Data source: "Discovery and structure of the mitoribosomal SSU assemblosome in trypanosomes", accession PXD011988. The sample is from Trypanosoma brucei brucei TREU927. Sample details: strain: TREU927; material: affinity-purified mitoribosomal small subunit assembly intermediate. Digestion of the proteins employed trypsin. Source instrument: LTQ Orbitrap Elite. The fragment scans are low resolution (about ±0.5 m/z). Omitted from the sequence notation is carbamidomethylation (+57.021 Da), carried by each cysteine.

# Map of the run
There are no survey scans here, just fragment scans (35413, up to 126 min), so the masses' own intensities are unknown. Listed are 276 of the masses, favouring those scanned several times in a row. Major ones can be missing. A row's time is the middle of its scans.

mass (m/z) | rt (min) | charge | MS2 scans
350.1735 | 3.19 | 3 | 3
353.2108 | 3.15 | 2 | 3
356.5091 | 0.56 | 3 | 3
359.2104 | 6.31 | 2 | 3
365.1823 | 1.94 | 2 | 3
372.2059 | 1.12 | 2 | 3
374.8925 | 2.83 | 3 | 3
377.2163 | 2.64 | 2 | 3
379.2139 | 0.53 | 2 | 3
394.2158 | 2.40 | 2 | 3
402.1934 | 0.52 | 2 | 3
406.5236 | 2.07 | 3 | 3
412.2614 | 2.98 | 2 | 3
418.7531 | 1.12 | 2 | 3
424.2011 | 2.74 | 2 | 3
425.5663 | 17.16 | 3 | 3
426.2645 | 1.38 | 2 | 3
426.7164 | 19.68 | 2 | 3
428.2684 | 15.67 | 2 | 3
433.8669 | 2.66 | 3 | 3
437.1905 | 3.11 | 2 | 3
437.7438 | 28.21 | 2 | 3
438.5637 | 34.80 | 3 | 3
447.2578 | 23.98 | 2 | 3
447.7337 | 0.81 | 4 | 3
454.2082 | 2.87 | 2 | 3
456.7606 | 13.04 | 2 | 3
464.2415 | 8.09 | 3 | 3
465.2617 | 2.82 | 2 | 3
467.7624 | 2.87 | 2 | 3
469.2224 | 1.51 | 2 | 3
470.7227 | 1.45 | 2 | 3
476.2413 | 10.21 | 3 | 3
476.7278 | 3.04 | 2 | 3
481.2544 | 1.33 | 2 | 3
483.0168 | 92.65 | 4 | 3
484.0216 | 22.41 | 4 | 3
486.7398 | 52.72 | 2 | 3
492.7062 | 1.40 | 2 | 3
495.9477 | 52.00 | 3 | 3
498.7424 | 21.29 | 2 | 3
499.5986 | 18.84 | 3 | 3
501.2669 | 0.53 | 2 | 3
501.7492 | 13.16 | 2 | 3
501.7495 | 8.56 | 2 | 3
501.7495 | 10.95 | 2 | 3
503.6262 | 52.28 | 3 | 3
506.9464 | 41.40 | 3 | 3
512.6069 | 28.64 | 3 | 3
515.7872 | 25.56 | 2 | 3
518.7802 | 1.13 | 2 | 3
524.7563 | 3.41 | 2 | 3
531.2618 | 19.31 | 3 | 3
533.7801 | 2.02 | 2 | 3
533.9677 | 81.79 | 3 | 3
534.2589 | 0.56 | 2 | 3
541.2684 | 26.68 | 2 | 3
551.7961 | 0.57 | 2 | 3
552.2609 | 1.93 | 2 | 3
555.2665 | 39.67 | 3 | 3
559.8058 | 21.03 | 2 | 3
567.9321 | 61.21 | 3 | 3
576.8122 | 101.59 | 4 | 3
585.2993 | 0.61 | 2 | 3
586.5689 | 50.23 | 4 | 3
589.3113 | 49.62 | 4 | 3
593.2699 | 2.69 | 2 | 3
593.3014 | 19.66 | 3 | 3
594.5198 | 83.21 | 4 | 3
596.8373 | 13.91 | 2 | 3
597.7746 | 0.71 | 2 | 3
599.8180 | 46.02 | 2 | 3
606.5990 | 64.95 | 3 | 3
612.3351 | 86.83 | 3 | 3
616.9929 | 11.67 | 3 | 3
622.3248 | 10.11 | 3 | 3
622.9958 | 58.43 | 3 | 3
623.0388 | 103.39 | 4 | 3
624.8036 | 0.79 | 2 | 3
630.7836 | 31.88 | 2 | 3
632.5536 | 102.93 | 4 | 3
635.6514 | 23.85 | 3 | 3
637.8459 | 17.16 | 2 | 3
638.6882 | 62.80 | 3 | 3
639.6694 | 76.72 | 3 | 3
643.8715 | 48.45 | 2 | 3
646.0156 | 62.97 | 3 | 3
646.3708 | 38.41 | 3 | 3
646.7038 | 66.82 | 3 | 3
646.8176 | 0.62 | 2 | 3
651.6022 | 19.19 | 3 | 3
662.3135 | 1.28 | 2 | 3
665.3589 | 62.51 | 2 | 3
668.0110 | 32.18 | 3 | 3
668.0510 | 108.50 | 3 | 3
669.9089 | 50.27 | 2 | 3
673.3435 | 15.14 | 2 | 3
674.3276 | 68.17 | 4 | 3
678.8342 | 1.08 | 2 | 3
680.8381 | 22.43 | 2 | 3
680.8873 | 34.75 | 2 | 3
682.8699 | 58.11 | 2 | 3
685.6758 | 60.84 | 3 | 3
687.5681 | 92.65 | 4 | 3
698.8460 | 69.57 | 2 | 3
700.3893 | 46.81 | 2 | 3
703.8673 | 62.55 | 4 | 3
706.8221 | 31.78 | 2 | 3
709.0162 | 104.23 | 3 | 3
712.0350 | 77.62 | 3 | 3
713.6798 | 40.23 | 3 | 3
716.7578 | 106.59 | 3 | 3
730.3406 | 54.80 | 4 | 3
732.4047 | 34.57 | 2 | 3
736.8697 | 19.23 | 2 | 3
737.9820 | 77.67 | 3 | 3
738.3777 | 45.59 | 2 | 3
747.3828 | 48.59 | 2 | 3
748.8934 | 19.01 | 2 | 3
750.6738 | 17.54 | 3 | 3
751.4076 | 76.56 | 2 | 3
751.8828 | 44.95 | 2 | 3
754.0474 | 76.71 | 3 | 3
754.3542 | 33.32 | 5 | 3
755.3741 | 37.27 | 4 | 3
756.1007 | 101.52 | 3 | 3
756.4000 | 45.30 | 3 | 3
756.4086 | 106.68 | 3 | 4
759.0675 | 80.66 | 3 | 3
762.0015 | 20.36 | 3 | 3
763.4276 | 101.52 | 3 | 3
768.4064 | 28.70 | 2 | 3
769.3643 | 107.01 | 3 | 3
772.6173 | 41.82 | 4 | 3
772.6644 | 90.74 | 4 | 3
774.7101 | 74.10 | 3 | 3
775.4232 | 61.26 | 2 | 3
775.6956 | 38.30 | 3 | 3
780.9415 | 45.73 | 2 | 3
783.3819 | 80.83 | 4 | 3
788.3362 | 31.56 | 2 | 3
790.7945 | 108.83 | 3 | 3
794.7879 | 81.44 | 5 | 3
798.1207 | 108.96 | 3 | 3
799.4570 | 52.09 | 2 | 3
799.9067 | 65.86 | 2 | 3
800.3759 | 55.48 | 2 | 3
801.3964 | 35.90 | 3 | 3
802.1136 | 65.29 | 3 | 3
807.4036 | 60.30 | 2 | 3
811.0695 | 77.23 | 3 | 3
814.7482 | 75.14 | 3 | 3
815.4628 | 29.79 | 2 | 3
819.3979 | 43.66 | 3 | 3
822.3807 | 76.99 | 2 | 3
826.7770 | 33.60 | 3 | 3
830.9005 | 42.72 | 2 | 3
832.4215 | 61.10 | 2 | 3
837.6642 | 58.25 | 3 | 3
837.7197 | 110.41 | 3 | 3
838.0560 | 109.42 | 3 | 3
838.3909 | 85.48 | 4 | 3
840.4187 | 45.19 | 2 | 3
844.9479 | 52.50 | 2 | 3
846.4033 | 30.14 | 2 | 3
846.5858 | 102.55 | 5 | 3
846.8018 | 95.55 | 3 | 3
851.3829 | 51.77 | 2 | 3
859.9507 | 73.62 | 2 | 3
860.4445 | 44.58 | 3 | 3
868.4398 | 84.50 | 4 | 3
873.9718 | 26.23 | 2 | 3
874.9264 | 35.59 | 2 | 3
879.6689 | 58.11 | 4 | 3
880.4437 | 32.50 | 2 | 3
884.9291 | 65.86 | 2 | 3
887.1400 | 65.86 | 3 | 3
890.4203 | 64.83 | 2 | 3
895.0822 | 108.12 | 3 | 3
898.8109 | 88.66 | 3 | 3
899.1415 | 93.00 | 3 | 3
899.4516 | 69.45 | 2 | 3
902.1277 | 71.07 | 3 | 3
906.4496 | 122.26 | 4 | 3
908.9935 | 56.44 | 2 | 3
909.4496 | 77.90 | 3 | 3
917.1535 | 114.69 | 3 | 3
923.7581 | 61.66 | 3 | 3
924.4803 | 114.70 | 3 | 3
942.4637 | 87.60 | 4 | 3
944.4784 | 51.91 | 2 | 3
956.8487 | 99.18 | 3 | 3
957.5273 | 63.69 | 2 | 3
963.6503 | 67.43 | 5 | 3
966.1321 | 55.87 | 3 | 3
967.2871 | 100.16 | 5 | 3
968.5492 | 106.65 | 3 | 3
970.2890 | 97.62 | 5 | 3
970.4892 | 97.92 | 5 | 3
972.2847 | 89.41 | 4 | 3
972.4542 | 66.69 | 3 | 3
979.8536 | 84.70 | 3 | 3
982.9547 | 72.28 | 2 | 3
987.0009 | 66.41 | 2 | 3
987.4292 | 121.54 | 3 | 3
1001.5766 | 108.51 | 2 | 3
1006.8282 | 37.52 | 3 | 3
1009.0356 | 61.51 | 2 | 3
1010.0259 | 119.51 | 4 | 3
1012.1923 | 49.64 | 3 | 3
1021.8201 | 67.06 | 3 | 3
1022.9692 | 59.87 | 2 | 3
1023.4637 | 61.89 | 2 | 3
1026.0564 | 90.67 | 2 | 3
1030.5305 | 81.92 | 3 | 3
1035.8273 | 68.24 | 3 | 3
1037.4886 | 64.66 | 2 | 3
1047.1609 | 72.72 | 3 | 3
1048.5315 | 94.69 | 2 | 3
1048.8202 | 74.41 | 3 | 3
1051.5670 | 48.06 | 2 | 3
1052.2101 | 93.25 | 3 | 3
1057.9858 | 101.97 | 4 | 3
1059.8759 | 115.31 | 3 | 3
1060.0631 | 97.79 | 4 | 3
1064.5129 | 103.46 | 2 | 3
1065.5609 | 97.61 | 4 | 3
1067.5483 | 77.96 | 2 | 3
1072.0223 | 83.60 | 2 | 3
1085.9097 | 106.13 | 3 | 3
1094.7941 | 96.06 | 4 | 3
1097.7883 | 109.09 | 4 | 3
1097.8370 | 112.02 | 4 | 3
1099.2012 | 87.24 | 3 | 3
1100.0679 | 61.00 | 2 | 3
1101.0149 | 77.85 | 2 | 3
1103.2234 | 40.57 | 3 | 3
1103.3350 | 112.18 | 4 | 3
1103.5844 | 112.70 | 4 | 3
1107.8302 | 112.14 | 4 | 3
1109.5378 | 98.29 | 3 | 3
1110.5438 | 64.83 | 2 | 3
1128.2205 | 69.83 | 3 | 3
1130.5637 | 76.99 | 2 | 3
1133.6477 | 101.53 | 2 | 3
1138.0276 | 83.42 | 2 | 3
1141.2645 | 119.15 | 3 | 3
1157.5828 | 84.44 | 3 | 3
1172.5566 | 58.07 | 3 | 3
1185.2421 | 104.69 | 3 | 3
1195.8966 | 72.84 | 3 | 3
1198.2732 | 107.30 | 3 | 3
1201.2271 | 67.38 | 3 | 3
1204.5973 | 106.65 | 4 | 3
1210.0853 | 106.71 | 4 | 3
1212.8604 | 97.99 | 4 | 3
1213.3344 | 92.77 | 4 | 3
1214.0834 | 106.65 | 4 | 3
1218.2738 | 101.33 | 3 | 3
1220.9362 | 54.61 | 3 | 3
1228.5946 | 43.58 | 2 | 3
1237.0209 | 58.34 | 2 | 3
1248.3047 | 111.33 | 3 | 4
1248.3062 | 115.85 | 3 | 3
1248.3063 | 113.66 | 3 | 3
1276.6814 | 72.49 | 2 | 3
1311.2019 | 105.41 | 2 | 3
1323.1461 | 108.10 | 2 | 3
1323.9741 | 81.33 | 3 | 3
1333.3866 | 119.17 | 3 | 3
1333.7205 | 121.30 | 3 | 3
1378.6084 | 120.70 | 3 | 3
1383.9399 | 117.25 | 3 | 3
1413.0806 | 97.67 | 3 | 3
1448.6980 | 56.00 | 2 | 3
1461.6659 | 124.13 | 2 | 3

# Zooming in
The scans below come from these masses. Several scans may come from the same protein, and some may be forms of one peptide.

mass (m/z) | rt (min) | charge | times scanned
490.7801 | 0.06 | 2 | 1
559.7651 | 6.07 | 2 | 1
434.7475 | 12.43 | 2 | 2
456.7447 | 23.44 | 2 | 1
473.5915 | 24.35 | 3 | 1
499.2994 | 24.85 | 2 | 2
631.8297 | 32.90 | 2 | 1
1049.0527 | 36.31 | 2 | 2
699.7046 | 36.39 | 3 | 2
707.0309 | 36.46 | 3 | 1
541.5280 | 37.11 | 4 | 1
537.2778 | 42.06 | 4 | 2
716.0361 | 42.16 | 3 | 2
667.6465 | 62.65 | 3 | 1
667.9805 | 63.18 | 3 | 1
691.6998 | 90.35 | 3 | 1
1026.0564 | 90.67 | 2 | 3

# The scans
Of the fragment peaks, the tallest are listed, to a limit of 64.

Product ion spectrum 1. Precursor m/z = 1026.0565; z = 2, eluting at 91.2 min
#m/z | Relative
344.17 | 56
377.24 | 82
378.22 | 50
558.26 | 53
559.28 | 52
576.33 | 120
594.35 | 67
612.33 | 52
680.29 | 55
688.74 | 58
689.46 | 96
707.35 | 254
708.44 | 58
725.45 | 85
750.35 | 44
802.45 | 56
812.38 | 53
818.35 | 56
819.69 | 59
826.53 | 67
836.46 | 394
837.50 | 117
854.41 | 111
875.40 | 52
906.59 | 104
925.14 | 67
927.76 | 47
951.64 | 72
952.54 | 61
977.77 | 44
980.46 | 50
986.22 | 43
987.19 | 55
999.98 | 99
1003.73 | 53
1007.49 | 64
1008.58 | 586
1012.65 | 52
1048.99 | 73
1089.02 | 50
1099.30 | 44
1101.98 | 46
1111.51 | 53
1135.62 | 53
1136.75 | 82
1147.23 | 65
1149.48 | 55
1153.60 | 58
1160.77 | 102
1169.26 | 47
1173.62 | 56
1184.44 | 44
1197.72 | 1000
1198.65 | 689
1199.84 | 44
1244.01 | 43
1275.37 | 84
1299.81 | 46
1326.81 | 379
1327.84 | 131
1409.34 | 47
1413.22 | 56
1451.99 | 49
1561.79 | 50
Call: SYLFTIEPPPTAWFILR
Assignment confidence: probable
Also possible: nothing close
Source protein: Ribosomal protein L11, putative (30M24.135, Q586R9)
Fragment annotation: b5-H2O 594.35, b5 612.33, b6-H2O 707.35, b6 725.45, a7 826.53, b7-H2O 836.46, b7-H2O 13C 837.50, b7 854.41, y7 906.59, b8 951.64, y8 1003.73, y10 1197.72, y10 13C 1198.65, b12-H2O 1299.81, y11 1326.81, y11 13C 1327.84

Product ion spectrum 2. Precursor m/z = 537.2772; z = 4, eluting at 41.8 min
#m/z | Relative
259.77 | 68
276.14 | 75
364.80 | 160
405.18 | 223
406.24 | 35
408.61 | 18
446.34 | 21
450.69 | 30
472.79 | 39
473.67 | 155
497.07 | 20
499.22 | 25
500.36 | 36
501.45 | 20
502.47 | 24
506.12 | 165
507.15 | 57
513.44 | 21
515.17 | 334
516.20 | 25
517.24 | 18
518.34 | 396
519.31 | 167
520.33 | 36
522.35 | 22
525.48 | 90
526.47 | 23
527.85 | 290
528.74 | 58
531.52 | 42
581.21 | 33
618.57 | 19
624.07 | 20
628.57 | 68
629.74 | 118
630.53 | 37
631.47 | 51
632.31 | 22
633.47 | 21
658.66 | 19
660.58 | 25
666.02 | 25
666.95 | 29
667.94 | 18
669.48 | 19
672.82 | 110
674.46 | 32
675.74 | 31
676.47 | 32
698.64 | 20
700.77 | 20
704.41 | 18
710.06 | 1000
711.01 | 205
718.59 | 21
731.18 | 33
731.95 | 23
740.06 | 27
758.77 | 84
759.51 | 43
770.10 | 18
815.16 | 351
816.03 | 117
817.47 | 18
Call: MKPLCWGRPEYPLLETR
Assignment confidence: secure
Also possible: nothing close
Source protein: Ribosomal protein L11, putative (30M24.135, Q586R9)
Fragment annotation: y2 276.14, y6^2+ 364.80, y3 405.18, y3 13C 406.24, b11^3+ 473.67, b12^3+ or b8-H2O^2+ 506.12, b8^2+ 515.17, y4 518.34, y4 13C 519.31, y15^3+ 629.74, y5 631.47, y5 13C 632.31, y11^2+ 666.02, b11^2+ 710.06, y12^2+ or b12^2+ 758.77, b13^2+ 815.16

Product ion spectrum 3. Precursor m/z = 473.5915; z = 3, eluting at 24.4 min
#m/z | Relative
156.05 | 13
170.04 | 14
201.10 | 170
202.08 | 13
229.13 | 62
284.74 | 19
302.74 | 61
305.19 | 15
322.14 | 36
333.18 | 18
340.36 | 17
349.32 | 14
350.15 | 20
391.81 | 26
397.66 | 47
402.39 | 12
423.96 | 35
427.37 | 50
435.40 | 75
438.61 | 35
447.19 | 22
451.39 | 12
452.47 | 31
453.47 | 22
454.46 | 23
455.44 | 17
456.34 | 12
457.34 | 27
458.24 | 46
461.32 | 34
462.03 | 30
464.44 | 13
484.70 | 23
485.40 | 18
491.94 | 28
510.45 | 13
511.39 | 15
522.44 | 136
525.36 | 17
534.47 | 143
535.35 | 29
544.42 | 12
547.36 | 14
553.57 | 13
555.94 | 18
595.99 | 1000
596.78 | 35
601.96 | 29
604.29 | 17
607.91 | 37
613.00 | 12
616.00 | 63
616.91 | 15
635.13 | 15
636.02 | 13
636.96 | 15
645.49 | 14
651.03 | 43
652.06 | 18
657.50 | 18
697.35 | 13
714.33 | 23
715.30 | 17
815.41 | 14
Call: DIFGRPEFPGKR
Assignment confidence: probable
Also possible: nothing close
Source protein: Ribosomal protein L11, putative (30M24.135, Q586R9)
Fragment annotation: a2 201.10, b2 229.13, y5^2+ 302.74, y4 457.34, y9^2+ 522.44, y10^2+ 595.99

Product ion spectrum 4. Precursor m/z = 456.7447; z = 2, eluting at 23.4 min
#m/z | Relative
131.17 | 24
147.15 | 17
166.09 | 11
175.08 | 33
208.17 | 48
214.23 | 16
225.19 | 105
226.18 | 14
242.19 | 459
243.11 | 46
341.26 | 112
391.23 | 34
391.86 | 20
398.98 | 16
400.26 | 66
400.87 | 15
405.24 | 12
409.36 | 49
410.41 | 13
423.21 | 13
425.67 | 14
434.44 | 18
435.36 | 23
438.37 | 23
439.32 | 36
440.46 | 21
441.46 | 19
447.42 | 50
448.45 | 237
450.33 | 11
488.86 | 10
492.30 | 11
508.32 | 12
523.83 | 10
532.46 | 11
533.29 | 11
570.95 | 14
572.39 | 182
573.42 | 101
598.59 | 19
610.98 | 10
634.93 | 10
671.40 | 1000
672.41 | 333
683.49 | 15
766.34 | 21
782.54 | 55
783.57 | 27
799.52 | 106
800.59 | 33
Call: IQVYFDK
Assignment confidence: secure
Also possible: nothing close
Source protein: Ribosomal protein L11, putative (30M24.135, Q586R9)
Fragment annotation: b2-NH3 225.19, b2 242.19, b3 341.26, y6^2+ 400.26, y3 409.36, y3 13C 410.41, y4 572.39, y5 671.40, y5 13C 672.41, b6 766.34, y6-NH3 782.54, y6-NH3 13C 783.57, y6 799.52, y6 13C 800.59

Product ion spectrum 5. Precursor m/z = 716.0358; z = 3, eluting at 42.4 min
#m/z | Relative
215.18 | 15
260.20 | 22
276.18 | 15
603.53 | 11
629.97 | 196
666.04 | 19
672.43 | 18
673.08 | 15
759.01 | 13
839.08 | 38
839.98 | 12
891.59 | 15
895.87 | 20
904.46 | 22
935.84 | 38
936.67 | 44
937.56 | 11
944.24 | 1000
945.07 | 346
Call: MKPLCWGRPEYPLLETR
Assignment confidence: probable
Also possible: nothing close
Source protein: Ribosomal protein L11, putative (30M24.135, Q586R9)
Fragment annotation: b2 260.20, y15^3+ 629.97, y13^2+ 839.08, y14^2+ 895.87, y15^2+ 944.24

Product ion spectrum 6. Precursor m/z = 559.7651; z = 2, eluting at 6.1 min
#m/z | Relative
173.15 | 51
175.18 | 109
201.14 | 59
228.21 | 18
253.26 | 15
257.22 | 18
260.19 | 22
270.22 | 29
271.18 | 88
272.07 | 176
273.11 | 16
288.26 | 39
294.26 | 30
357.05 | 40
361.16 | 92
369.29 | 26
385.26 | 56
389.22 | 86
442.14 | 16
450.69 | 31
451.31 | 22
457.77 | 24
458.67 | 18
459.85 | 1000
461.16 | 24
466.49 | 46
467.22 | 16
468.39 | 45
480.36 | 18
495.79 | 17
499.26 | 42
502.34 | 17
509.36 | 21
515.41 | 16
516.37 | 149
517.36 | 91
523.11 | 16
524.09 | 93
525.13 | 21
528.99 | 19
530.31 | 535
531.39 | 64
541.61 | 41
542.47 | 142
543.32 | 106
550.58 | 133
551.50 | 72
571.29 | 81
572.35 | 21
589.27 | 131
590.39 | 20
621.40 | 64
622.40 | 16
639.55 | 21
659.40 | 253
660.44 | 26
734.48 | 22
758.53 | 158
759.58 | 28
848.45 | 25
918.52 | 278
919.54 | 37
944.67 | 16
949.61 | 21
Call: TVCVEPGSNR
Assignment confidence: secure
Also possible: nothing close
Source protein: Ribosomal protein L11, putative (30M24.135, Q586R9)
Fragment annotation: a2 173.15, y1 175.18, b2 201.14, y2-H2O 271.18, y2-NH3 272.07, b3 361.16, y8^2+ 459.85, y9^2+ 509.36, y5 530.31, y5 13C 531.39, prec-H2O^2+ 550.58, b5-H2O 571.29, b5-H2O 13C 572.35, b5 589.27, b5 13C 590.39, y6 659.40, y6 13C 660.44, y7 758.53, y7 13C 759.58, y8 918.52, y8 13C 919.54

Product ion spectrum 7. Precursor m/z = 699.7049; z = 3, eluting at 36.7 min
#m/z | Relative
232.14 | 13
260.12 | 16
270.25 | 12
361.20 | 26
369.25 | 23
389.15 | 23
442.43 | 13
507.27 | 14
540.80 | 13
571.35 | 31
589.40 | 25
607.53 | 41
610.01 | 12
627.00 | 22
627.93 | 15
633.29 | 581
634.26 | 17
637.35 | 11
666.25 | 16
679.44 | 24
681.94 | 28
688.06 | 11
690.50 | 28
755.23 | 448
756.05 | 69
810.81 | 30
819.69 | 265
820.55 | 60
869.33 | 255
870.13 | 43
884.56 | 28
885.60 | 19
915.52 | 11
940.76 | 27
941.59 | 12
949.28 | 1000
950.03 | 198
Compared with scan 6, the neutral mass is about 978.58 Da heavier. Shared peaks include scan 6's b3 and b5. Moved by the same mass, divided by the ion's charge: that scan's y8^2+ to 949.28 (y17^2+ here).
Call: TVCVEPGSNRLPEALVVEK
Assignment confidence: probable
Also possible: nothing close
Source protein: Ribosomal protein L11, putative (30M24.135, Q586R9)
Fragment annotation: b3 361.20, b5-H2O 571.35, b5 589.40, b11^2+ 607.53, y17^3+ 633.29, y14^2+ 755.23, y15^2+ 819.69, y16^2+ 869.33, y8 884.56, y8 13C 885.60, y17^2+ 949.28

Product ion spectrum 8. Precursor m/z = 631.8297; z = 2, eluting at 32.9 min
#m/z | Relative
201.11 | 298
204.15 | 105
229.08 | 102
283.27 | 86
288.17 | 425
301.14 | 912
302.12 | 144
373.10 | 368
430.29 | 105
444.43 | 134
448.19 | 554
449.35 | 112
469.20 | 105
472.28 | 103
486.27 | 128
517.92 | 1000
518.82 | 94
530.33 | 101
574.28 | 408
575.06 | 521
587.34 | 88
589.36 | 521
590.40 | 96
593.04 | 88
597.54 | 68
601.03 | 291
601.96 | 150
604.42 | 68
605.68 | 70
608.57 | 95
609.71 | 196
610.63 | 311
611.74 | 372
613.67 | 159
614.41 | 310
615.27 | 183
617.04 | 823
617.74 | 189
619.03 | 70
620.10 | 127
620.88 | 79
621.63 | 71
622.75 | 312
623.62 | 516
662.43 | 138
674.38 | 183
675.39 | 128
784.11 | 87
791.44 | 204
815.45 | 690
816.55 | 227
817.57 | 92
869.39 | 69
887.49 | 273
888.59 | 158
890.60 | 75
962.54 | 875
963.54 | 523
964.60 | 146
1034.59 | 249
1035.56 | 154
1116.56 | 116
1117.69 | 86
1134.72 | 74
Against scan 3, this peptide measures about 156.11 Da lighter. Shared peaks include that scan's b2. Moved by the same mass, divided by the ion's charge: scan 3's y4 to 301.14 (y3 here), y9^2+ to 444.43 (y8^2+ here), y10^2+ to 517.92 (y9^2+ here).
Call: DIFGRPEFPGK
Assignment confidence: secure
Also possible: nothing close
Source protein: Ribosomal protein L11, putative (30M24.135, Q586R9)
Fragment annotation: a2 201.11, y2 204.15, b2 229.08, y3-H2O 283.27, y3 301.14, y4-H2O 430.29, y8^2+ 444.43, y4 448.19, y4 13C 449.35, y9^2+ 517.92, b9^2+ 530.33, y10^2+ 574.28, b5 589.36, b5 13C 590.40, prec-H2O^2+ 622.75, y6 674.38, b7 815.45, b7 13C 816.55, y8-H2O 869.39, y8 887.49, y8 13C 888.59, b8 962.54, b8 13C 963.54, y9 1034.59, y9 13C 1035.56, b10 1116.56, b10 13C 1117.69

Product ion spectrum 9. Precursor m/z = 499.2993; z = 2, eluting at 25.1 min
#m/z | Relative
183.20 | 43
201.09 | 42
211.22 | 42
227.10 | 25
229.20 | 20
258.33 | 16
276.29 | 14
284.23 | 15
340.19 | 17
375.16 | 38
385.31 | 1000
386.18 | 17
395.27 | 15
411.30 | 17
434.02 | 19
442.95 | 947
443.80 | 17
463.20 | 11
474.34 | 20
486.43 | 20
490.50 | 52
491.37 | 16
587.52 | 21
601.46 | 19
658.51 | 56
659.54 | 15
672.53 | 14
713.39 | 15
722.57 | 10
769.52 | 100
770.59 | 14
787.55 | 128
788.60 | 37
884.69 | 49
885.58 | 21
Call: LPEALVVEK
Assignment confidence: secure
Also possible: nothing close
Source protein: Ribosomal protein L11, putative (30M24.135, Q586R9)
Fragment annotation: a2 183.20, b2 211.22, y3 375.16, y7-H2O^2+ 385.31, b4 411.30, y8^2+ 442.95, prec-H2O^2+ 490.50, y5 587.52, y6 658.51, y6 13C 659.54, y7-H2O 769.52, y7 787.55, y7 13C 788.60, y8 884.69, y8 13C 885.58

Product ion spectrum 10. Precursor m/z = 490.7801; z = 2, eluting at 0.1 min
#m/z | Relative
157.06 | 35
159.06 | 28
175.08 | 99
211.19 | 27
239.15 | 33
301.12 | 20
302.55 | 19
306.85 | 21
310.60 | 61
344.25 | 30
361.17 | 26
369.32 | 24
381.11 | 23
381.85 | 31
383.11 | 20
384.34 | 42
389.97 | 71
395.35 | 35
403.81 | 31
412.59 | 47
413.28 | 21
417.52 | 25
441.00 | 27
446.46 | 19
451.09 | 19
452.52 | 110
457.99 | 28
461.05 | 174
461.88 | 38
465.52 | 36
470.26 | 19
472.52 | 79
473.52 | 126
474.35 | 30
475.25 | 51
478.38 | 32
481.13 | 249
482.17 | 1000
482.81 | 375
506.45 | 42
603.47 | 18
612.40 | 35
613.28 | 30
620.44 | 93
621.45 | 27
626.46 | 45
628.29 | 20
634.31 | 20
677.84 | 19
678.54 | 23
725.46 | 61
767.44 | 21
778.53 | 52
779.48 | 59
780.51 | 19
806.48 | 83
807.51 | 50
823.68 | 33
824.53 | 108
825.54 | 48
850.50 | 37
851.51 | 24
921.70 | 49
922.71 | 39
Call: RVLHNWR
Assignment confidence: secure
Also possible: nothing close
Source protein: Ribosomal protein L11, putative (30M24.135, Q586R9)
Fragment annotation: imm. W 159.06, y1 175.08, b2-NH3 239.15, y2-NH3 344.25, y2 361.17, b3 369.32, y3 475.25, a4 478.38, prec-H2O^2+ 482.17, b4 506.45, y4 612.40, b5 620.44, b5 13C 621.45, y5 725.46, a6 778.53, b6 806.48, y6 824.53, y6 13C 825.54

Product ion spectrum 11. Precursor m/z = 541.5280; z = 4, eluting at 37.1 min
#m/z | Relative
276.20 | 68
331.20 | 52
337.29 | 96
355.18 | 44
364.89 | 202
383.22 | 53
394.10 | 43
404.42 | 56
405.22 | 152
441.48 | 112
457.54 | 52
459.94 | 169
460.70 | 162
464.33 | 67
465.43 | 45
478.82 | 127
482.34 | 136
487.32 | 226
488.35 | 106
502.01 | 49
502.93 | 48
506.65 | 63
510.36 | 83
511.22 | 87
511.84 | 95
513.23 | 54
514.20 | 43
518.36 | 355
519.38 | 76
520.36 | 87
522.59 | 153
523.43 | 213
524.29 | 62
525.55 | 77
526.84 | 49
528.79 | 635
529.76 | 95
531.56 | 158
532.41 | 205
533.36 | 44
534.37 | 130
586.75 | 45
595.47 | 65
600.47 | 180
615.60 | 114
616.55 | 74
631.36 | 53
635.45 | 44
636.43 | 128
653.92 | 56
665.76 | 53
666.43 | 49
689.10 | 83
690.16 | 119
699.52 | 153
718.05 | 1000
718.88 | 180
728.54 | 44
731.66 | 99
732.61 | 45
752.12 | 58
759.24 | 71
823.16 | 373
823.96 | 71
Call: M[Oxidation]KPLCWGRPEYPLLETR at M+1
Assignment confidence: secure
Also possible: nothing close
Source protein: Ribosomal protein L11, putative (30M24.135, Q586R9)
Fragment annotation: b3-H2O 355.18, y6^2+ 364.89, y3 405.22, y8^2+ or b12^3+ 511.22, y4 518.36, y4 13C 519.38, b8^2+ 523.43, y5 631.36, b10^2+ 636.43, b11^2+ 718.05, y6 728.54, b13^2+ 823.16

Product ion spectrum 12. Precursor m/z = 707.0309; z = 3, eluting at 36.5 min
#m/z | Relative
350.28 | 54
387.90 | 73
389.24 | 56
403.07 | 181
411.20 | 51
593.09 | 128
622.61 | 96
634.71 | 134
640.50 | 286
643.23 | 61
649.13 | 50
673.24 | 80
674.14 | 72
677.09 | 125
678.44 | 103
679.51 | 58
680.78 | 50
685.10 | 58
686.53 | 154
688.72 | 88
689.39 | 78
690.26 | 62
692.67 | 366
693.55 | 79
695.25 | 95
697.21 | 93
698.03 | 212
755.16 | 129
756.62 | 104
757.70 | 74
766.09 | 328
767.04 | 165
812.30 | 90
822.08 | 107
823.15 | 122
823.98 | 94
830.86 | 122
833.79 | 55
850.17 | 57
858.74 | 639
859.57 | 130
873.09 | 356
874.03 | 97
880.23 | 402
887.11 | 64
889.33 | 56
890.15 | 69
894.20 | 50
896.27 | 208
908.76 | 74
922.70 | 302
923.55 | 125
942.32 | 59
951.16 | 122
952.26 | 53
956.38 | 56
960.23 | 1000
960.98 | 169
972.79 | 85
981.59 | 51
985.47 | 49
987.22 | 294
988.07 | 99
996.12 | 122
Against scan 7, this peptide measures about 21.98 Da heavier. Shifted by that mass, divided by the ion's charge: that scan's y14^2+ to 766.09, y15^2+ to 830.86, y16^2+ to 880.23, y17^2+ to 960.23.
Call: TVCVEPGSNRLPEALVVEK + a sodium ion in place of a proton (+21.982 Da) (site open)
Assignment confidence: probable
Also possible: nothing close
Source protein: Ribosomal protein L11, putative (30M24.135, Q586R9)
Fragment annotation: y6-H2O or y17^3+ 640.50, y14^2+ 766.09, b8-H2O 812.30, y15^2+ 830.86, b16^2+ 873.09, y16^2+ 880.23, b17^2+ 922.70, y17-H2O^2+ 951.16, y17^2+ 960.23, b18^2+ 987.22

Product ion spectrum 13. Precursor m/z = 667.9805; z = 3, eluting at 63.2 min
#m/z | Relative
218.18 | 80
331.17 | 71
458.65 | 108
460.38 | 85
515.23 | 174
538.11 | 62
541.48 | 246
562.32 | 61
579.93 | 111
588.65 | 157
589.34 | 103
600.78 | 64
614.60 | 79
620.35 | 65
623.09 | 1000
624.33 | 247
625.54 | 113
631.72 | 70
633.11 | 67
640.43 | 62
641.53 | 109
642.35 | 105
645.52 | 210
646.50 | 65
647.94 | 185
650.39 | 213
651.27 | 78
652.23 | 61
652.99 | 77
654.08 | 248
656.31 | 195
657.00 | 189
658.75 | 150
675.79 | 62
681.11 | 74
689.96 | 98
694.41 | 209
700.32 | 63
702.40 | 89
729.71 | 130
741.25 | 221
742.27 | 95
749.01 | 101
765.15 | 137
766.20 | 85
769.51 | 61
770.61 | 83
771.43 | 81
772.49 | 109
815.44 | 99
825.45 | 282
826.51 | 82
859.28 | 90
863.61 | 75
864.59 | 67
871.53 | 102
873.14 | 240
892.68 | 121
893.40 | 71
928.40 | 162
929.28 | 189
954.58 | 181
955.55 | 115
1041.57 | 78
Call: GHYCALMTLEMAYEIAK at M+1
Assignment confidence: secure
Also possible: nothing close
Source protein: Ribosomal protein L11, putative (30M24.135, Q586R9)
Fragment annotation: y2 218.18, y3 331.17, y4 460.38, b10-H2O^2+ 579.93, b10^2+ 588.65, b5 589.34, y5 623.09, b11-H2O^2+ 645.52, y11^2+ 650.39, b12^2+ 689.96, y6 694.41, b6 702.40, b7-H2O 815.44, y7 825.45, y7 13C 826.51, b15^2+ 892.68, b16^2+ 928.40, y8 954.58, y8 13C 955.55

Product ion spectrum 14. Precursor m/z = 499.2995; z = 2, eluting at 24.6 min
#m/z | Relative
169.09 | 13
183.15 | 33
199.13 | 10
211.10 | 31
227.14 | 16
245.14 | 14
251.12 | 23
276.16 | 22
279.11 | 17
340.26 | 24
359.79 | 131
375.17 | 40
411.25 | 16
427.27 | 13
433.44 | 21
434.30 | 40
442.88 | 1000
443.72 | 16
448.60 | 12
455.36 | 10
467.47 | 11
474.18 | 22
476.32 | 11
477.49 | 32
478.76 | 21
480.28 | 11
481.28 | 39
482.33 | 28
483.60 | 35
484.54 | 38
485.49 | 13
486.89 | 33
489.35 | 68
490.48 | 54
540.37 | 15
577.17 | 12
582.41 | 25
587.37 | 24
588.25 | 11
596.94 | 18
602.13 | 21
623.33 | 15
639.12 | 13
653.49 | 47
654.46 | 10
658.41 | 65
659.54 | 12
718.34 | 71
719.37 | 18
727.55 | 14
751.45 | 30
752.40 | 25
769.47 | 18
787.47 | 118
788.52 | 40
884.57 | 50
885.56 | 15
The same precursor as scan 9. Recurring here: that scan's b2, y3, y5, y6, y7, y8 and y8^2+.
Call: LPEALVVEK
Assignment confidence: secure
Also possible: nothing close
Source protein: Ribosomal protein L11, putative (30M24.135, Q586R9)
Fragment annotation: a2 183.15, b2 211.10, y2 276.16, b3 340.26, y3 375.17, y8^2+ 442.88, y5 587.37, y5 13C 588.25, y6 658.41, y6 13C 659.54, y7 787.47, y7 13C 788.52, y8 884.57, y8 13C 885.56

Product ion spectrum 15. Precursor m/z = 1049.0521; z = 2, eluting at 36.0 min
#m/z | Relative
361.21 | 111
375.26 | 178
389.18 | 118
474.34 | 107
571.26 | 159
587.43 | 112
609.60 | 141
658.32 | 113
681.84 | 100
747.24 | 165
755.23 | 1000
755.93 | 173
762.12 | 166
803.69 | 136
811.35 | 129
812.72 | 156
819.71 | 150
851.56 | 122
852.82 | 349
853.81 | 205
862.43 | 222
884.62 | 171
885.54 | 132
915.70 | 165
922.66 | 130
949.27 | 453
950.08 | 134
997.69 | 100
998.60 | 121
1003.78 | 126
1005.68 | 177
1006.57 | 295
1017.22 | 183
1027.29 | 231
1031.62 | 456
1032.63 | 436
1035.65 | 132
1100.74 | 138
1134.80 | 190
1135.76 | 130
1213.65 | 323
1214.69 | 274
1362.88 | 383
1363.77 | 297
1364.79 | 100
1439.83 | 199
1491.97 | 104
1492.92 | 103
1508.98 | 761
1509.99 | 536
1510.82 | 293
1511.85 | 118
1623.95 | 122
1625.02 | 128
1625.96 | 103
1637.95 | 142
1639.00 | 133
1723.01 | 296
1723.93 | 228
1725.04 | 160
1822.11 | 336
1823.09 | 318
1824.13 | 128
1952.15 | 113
The same neutral mass as scan 7, at another charge. The peaks in common include that scan's b3, y8, y14^2+, y15^2+ and y17^2+.
Call: TVCVEPGSNRLPEALVVEK
Assignment confidence: secure
Also possible: nothing close
Source protein: Ribosomal protein L11, putative (30M24.135, Q586R9)
Fragment annotation: b3 361.21, y3 375.26, y4 474.34, y5 587.43, y14^2+ 755.23, b14^2+ 755.93, b15^2+ 812.72, y15^2+ 819.71, y8 884.62, y17^2+ 949.27, y9 997.69, y18^2+ 998.60, b10 1100.74, b11 1213.65, b11 13C 1214.69, b13 1439.83, y14-NH3 1491.97, y14-NH3 13C 1492.92, y14 1508.98, y14 13C 1509.99, b15 1623.95, b15 13C 1625.02, y15 1637.95, y15 13C 1639.00, b16 1723.01, b16 13C 1723.93, b17 1822.11, b17 13C 1823.09

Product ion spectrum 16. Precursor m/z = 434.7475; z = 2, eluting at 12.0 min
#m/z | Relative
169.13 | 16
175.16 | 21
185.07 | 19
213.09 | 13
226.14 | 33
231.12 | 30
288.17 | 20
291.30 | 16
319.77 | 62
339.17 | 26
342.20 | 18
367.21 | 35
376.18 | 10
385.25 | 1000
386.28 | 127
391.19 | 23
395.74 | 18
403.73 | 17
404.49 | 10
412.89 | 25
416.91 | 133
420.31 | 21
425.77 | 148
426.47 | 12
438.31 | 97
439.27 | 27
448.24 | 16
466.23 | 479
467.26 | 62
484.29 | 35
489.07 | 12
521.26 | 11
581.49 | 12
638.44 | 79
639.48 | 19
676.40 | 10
Call: ETGPVPLR
Assignment confidence: secure
Also possible: nothing close
Source protein: Ribosomal protein L11, putative (30M24.135, Q586R9)
Fragment annotation: y1 175.16, b2 231.12, y6^2+ 319.77, y3 or b4 385.25, prec-H2O^2+ 425.77, b5-H2O 466.23, y6 638.44, y6 13C 639.48

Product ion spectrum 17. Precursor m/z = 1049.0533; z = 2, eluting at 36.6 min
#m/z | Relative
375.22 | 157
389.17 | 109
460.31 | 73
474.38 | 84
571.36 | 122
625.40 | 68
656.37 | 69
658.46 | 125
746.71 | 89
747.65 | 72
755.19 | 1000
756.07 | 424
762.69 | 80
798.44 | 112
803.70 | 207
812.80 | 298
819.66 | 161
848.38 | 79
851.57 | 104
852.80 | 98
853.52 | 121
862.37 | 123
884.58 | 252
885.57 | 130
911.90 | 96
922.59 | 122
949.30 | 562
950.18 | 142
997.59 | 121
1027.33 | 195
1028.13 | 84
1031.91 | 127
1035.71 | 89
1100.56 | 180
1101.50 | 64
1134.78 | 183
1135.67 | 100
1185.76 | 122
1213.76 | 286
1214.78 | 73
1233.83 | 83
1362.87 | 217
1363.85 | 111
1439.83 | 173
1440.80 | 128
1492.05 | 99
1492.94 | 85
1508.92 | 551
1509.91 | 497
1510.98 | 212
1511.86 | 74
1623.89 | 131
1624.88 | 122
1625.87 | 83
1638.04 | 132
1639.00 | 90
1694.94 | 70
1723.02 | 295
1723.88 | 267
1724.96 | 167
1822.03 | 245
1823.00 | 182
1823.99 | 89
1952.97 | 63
Same neutral mass as scan 7, in a different charge state and at about the same time. The peaks in common include scan 7's y8, y14^2+, y15^2+ and y17^2+.
Call: TVCVEPGSNRLPEALVVEK
Assignment confidence: secure
Also possible: nothing close
Source protein: Ribosomal protein L11, putative (30M24.135, Q586R9)
Fragment annotation: y3 375.22, b4 460.31, y4 474.38, b5-H2O 571.36, y11-H2O^2+ 625.40, y6 658.46, y14^2+ 755.19, y15^2+ 819.66, y8 884.58, y8 13C 885.57, y17^2+ 949.30, y9 997.59, b10 1100.56, b10 13C 1101.50, b11 1213.76, b11 13C 1214.78, b13 1439.83, b13 13C 1440.80, y14 1508.92, y14 13C 1509.91, b15 1623.89, b15 13C 1624.88, y15 1638.04, y15 13C 1639.00, a16 1694.94, b16 1723.02, b16 13C 1723.88, b17 1822.03, b17 13C 1823.00

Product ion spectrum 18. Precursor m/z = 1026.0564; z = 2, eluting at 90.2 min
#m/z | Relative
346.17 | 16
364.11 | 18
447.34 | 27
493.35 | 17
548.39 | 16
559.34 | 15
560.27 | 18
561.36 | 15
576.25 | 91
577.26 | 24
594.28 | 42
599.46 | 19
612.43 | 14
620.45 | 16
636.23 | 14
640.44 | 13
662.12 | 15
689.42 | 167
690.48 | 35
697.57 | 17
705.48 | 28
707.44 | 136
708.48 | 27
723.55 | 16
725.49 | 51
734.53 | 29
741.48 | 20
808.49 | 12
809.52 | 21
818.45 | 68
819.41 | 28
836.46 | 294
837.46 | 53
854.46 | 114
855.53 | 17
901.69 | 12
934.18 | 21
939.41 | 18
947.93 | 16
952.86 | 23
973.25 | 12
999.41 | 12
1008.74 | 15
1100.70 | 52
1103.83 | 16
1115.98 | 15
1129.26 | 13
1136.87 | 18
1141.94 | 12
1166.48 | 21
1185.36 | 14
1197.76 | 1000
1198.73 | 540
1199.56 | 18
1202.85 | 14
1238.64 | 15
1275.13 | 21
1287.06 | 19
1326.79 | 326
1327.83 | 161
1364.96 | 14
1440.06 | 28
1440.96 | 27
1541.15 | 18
Same precursor as scan 1. Shared peaks include scan 1's b6, b7, y10 and y11.
Call: SYLFTIEPPPTAWFILR
Assignment confidence: secure
Also possible: nothing close
Source protein: Ribosomal protein L11, putative (30M24.135, Q586R9)
Fragment annotation: b5-H2O 594.28, b6-H2O 707.44, b6-H2O 13C 708.48, b6 725.49, y5 734.53, b7-H2O 836.46, b7 854.46, b7 13C 855.53, y9 1100.70, y10 1197.76, y10 13C 1198.73, y11 1326.79, y11 13C 1327.83, y12 1440.06, y12 13C 1440.96

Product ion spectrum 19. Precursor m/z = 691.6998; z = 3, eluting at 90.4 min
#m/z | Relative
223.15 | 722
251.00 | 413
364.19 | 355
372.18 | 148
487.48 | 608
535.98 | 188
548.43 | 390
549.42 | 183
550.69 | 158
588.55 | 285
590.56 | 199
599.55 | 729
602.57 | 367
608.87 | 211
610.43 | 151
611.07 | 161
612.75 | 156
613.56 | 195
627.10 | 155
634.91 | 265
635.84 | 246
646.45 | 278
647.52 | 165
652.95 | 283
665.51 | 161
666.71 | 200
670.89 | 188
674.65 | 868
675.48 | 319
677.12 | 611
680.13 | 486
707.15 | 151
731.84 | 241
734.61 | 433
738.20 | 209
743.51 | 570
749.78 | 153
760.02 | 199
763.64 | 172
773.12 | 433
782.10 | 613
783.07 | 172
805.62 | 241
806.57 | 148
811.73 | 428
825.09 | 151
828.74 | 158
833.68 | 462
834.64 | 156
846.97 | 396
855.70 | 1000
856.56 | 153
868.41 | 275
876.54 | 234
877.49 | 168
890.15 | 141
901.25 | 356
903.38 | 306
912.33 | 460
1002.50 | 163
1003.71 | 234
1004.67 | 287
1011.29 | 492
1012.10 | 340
Call: SYLFTIEPPPTAWFILR + a sodium ion in place of a proton (+21.982 Da) (site open)
Assignment confidence: probable
Also possible: nothing close
Source protein: Ribosomal protein L11, putative (30M24.135, Q586R9)
Fragment annotation: a2 223.15, b2 251.00, b3 364.19, b8^2+ 487.48, b9^2+ 535.98, y4 548.43, y4 13C 549.42, y10^2+ 599.55, b11^2+ 634.91, y11^2+ 674.65, y12^2+ 731.84, y5 734.61, b13^2+ 763.64, y13^2+ 782.10, y6 805.62, y6 13C 806.57, y14^2+ 855.70, b7 876.54, b7 13C 877.49, y15^2+ 912.33, y8 1003.71

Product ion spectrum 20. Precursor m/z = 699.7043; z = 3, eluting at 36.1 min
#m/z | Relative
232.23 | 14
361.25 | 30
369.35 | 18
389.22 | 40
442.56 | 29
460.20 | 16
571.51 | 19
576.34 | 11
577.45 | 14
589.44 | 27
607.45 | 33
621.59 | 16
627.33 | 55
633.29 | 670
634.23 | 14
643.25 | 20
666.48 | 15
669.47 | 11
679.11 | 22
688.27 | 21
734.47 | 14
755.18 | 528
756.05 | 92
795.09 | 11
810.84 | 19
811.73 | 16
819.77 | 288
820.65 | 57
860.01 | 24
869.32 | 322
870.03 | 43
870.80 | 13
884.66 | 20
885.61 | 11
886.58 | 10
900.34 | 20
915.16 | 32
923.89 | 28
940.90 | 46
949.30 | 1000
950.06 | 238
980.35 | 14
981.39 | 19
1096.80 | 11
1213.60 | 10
Same neutral mass as scan 17, in a different charge state and at about the same time. Recurring here: scan 17's y14^2+, y15^2+ and y17^2+.
Call: TVCVEPGSNRLPEALVVEK
Assignment confidence: probable
Also possible: nothing close
Source protein: Ribosomal protein L11, putative (30M24.135, Q586R9)
Fragment annotation: b3 361.25, b5 589.44, b11^2+ 607.45, y17^3+ 633.29, y14^2+ 755.18, y15^2+ 819.77, y16-H2O^2+ 860.01, y16^2+ 869.32, y17^2+ 949.30

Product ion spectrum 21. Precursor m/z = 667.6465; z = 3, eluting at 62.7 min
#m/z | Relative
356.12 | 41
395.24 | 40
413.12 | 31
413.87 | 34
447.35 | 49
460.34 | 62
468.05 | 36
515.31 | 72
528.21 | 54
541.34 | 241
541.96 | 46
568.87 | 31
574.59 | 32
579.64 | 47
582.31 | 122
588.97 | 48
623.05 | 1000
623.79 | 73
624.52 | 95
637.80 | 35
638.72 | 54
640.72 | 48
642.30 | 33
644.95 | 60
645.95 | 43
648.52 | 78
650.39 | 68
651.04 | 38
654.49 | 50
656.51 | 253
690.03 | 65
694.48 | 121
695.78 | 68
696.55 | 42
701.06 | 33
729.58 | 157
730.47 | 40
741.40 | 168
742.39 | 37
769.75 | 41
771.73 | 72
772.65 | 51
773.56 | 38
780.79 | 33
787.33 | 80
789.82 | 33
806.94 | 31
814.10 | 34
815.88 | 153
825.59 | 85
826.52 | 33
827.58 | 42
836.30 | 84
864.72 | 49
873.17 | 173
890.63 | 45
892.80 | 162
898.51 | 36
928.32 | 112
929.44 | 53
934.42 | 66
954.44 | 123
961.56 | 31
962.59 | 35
Call: GHYCALMTLEMAYEIAK
Assignment confidence: secure
Also possible: nothing close
Source protein: Ribosomal protein L11, putative (30M24.135, Q586R9)
Fragment annotation: y4 460.34, y5 623.05, y6 694.48, y7 825.59, y7 13C 826.52, b14^2+ 836.30, b15^2+ 892.80, b16^2+ 928.32, b8 934.42, y8 954.44

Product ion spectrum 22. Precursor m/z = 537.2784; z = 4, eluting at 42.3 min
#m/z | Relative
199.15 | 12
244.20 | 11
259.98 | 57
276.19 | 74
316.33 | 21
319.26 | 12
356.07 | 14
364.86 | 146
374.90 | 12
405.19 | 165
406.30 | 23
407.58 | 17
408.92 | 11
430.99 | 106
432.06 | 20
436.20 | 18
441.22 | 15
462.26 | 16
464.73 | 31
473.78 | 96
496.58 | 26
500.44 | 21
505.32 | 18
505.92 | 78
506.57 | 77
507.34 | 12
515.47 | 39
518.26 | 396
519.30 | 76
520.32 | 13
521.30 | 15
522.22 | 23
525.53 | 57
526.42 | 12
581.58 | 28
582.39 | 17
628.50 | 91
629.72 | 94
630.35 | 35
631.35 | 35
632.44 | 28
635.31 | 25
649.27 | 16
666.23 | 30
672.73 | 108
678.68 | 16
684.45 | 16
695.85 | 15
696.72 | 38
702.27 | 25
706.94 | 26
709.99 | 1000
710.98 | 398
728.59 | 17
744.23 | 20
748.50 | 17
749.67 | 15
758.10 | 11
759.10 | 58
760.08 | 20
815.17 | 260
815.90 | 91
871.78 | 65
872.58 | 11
The same precursor as scan 2. The peaks in common include that scan's b11^2+, b11^3+, b13^2+, y2, y3, y4, y6^2+ and y15^3+.
Call: MKPLCWGRPEYPLLETR
Assignment confidence: secure
Also possible: nothing close
Source protein: Ribosomal protein L11, putative (30M24.135, Q586R9)
Fragment annotation: y2 276.19, y6^2+ 364.86, y3 405.19, y3 13C 406.30, b11^3+ 473.78, b8^2+ 515.47, y4 518.26, y4 13C 519.30, b10^2+ or y10-H2O^2+ 628.50, y15^3+ 629.72, b5 630.35, y16^3+ 672.73, b11^2+ 709.99, y12^2+ 759.10, b13^2+ 815.17

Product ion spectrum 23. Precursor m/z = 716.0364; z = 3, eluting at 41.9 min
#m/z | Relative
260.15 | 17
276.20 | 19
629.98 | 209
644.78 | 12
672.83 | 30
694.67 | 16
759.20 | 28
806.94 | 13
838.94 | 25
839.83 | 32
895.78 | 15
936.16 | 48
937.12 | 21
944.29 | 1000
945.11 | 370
The same precursor as scan 5. Recurring here: scan 5's b2, y13^2+, y15^2+ and y15^3+.
Call: MKPLCWGRPEYPLLETR
Assignment confidence: probable
Also possible: nothing close
Source protein: Ribosomal protein L11, putative (30M24.135, Q586R9)
Fragment annotation: b2 260.15, y2 276.20, y15^3+ 629.98, y12^2+ 759.20, y13^2+ 838.94, b15^2+ 936.16, y15^2+ 944.29

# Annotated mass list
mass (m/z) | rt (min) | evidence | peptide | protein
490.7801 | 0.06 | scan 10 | RVLHNWR | 30M24.135
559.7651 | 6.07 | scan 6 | TVCVEPGSNR | 30M24.135
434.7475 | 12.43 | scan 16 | ETGPVPLR | 30M24.135
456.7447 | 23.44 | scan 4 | IQVYFDK | 30M24.135
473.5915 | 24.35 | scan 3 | DIFGRPEFPGKR | 30M24.135
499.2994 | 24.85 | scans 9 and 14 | LPEALVVEK | 30M24.135
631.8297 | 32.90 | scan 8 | DIFGRPEFPGK | 30M24.135
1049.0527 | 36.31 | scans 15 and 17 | TVCVEPGSNRLPEALVVEK | 30M24.135
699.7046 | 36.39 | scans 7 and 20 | TVCVEPGSNRLPEALVVEK | 30M24.135
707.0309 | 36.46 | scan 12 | TVCVEPGSNRLPEALVVEK, carrying a sodium ion in place of a proton (+21.982 Da) at an undetermined site | 30M24.135
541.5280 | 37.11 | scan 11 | M[Oxidation]KPLCWGRPEYPLLETR at M+1 | 30M24.135
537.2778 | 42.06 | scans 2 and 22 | MKPLCWGRPEYPLLETR | 30M24.135
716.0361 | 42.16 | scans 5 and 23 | MKPLCWGRPEYPLLETR | 30M24.135
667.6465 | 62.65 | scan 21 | GHYCALMTLEMAYEIAK | 30M24.135
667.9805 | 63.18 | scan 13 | GHYCALMTLEMAYEIAK at M+1 | 30M24.135
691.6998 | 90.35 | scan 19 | SYLFTIEPPPTAWFILR + a sodium ion in place of a proton (+21.982 Da) (site open) | 30M24.135
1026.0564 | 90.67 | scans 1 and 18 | SYLFTIEPPPTAWFILR | 30M24.135

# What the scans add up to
- Scans 1, 2, 3, 4, 5, 6, 7, 8, 9, 10, 11, 12, 13, 14, 15, 16, 17, 18, 19, 20, 21, 22 and 23: 11 peptides of Ribosomal protein L11, putative (30M24.135, Q586R9). These scans cover residues 16-34, 37-54, 104-127 and 135-176 of its 342 residues.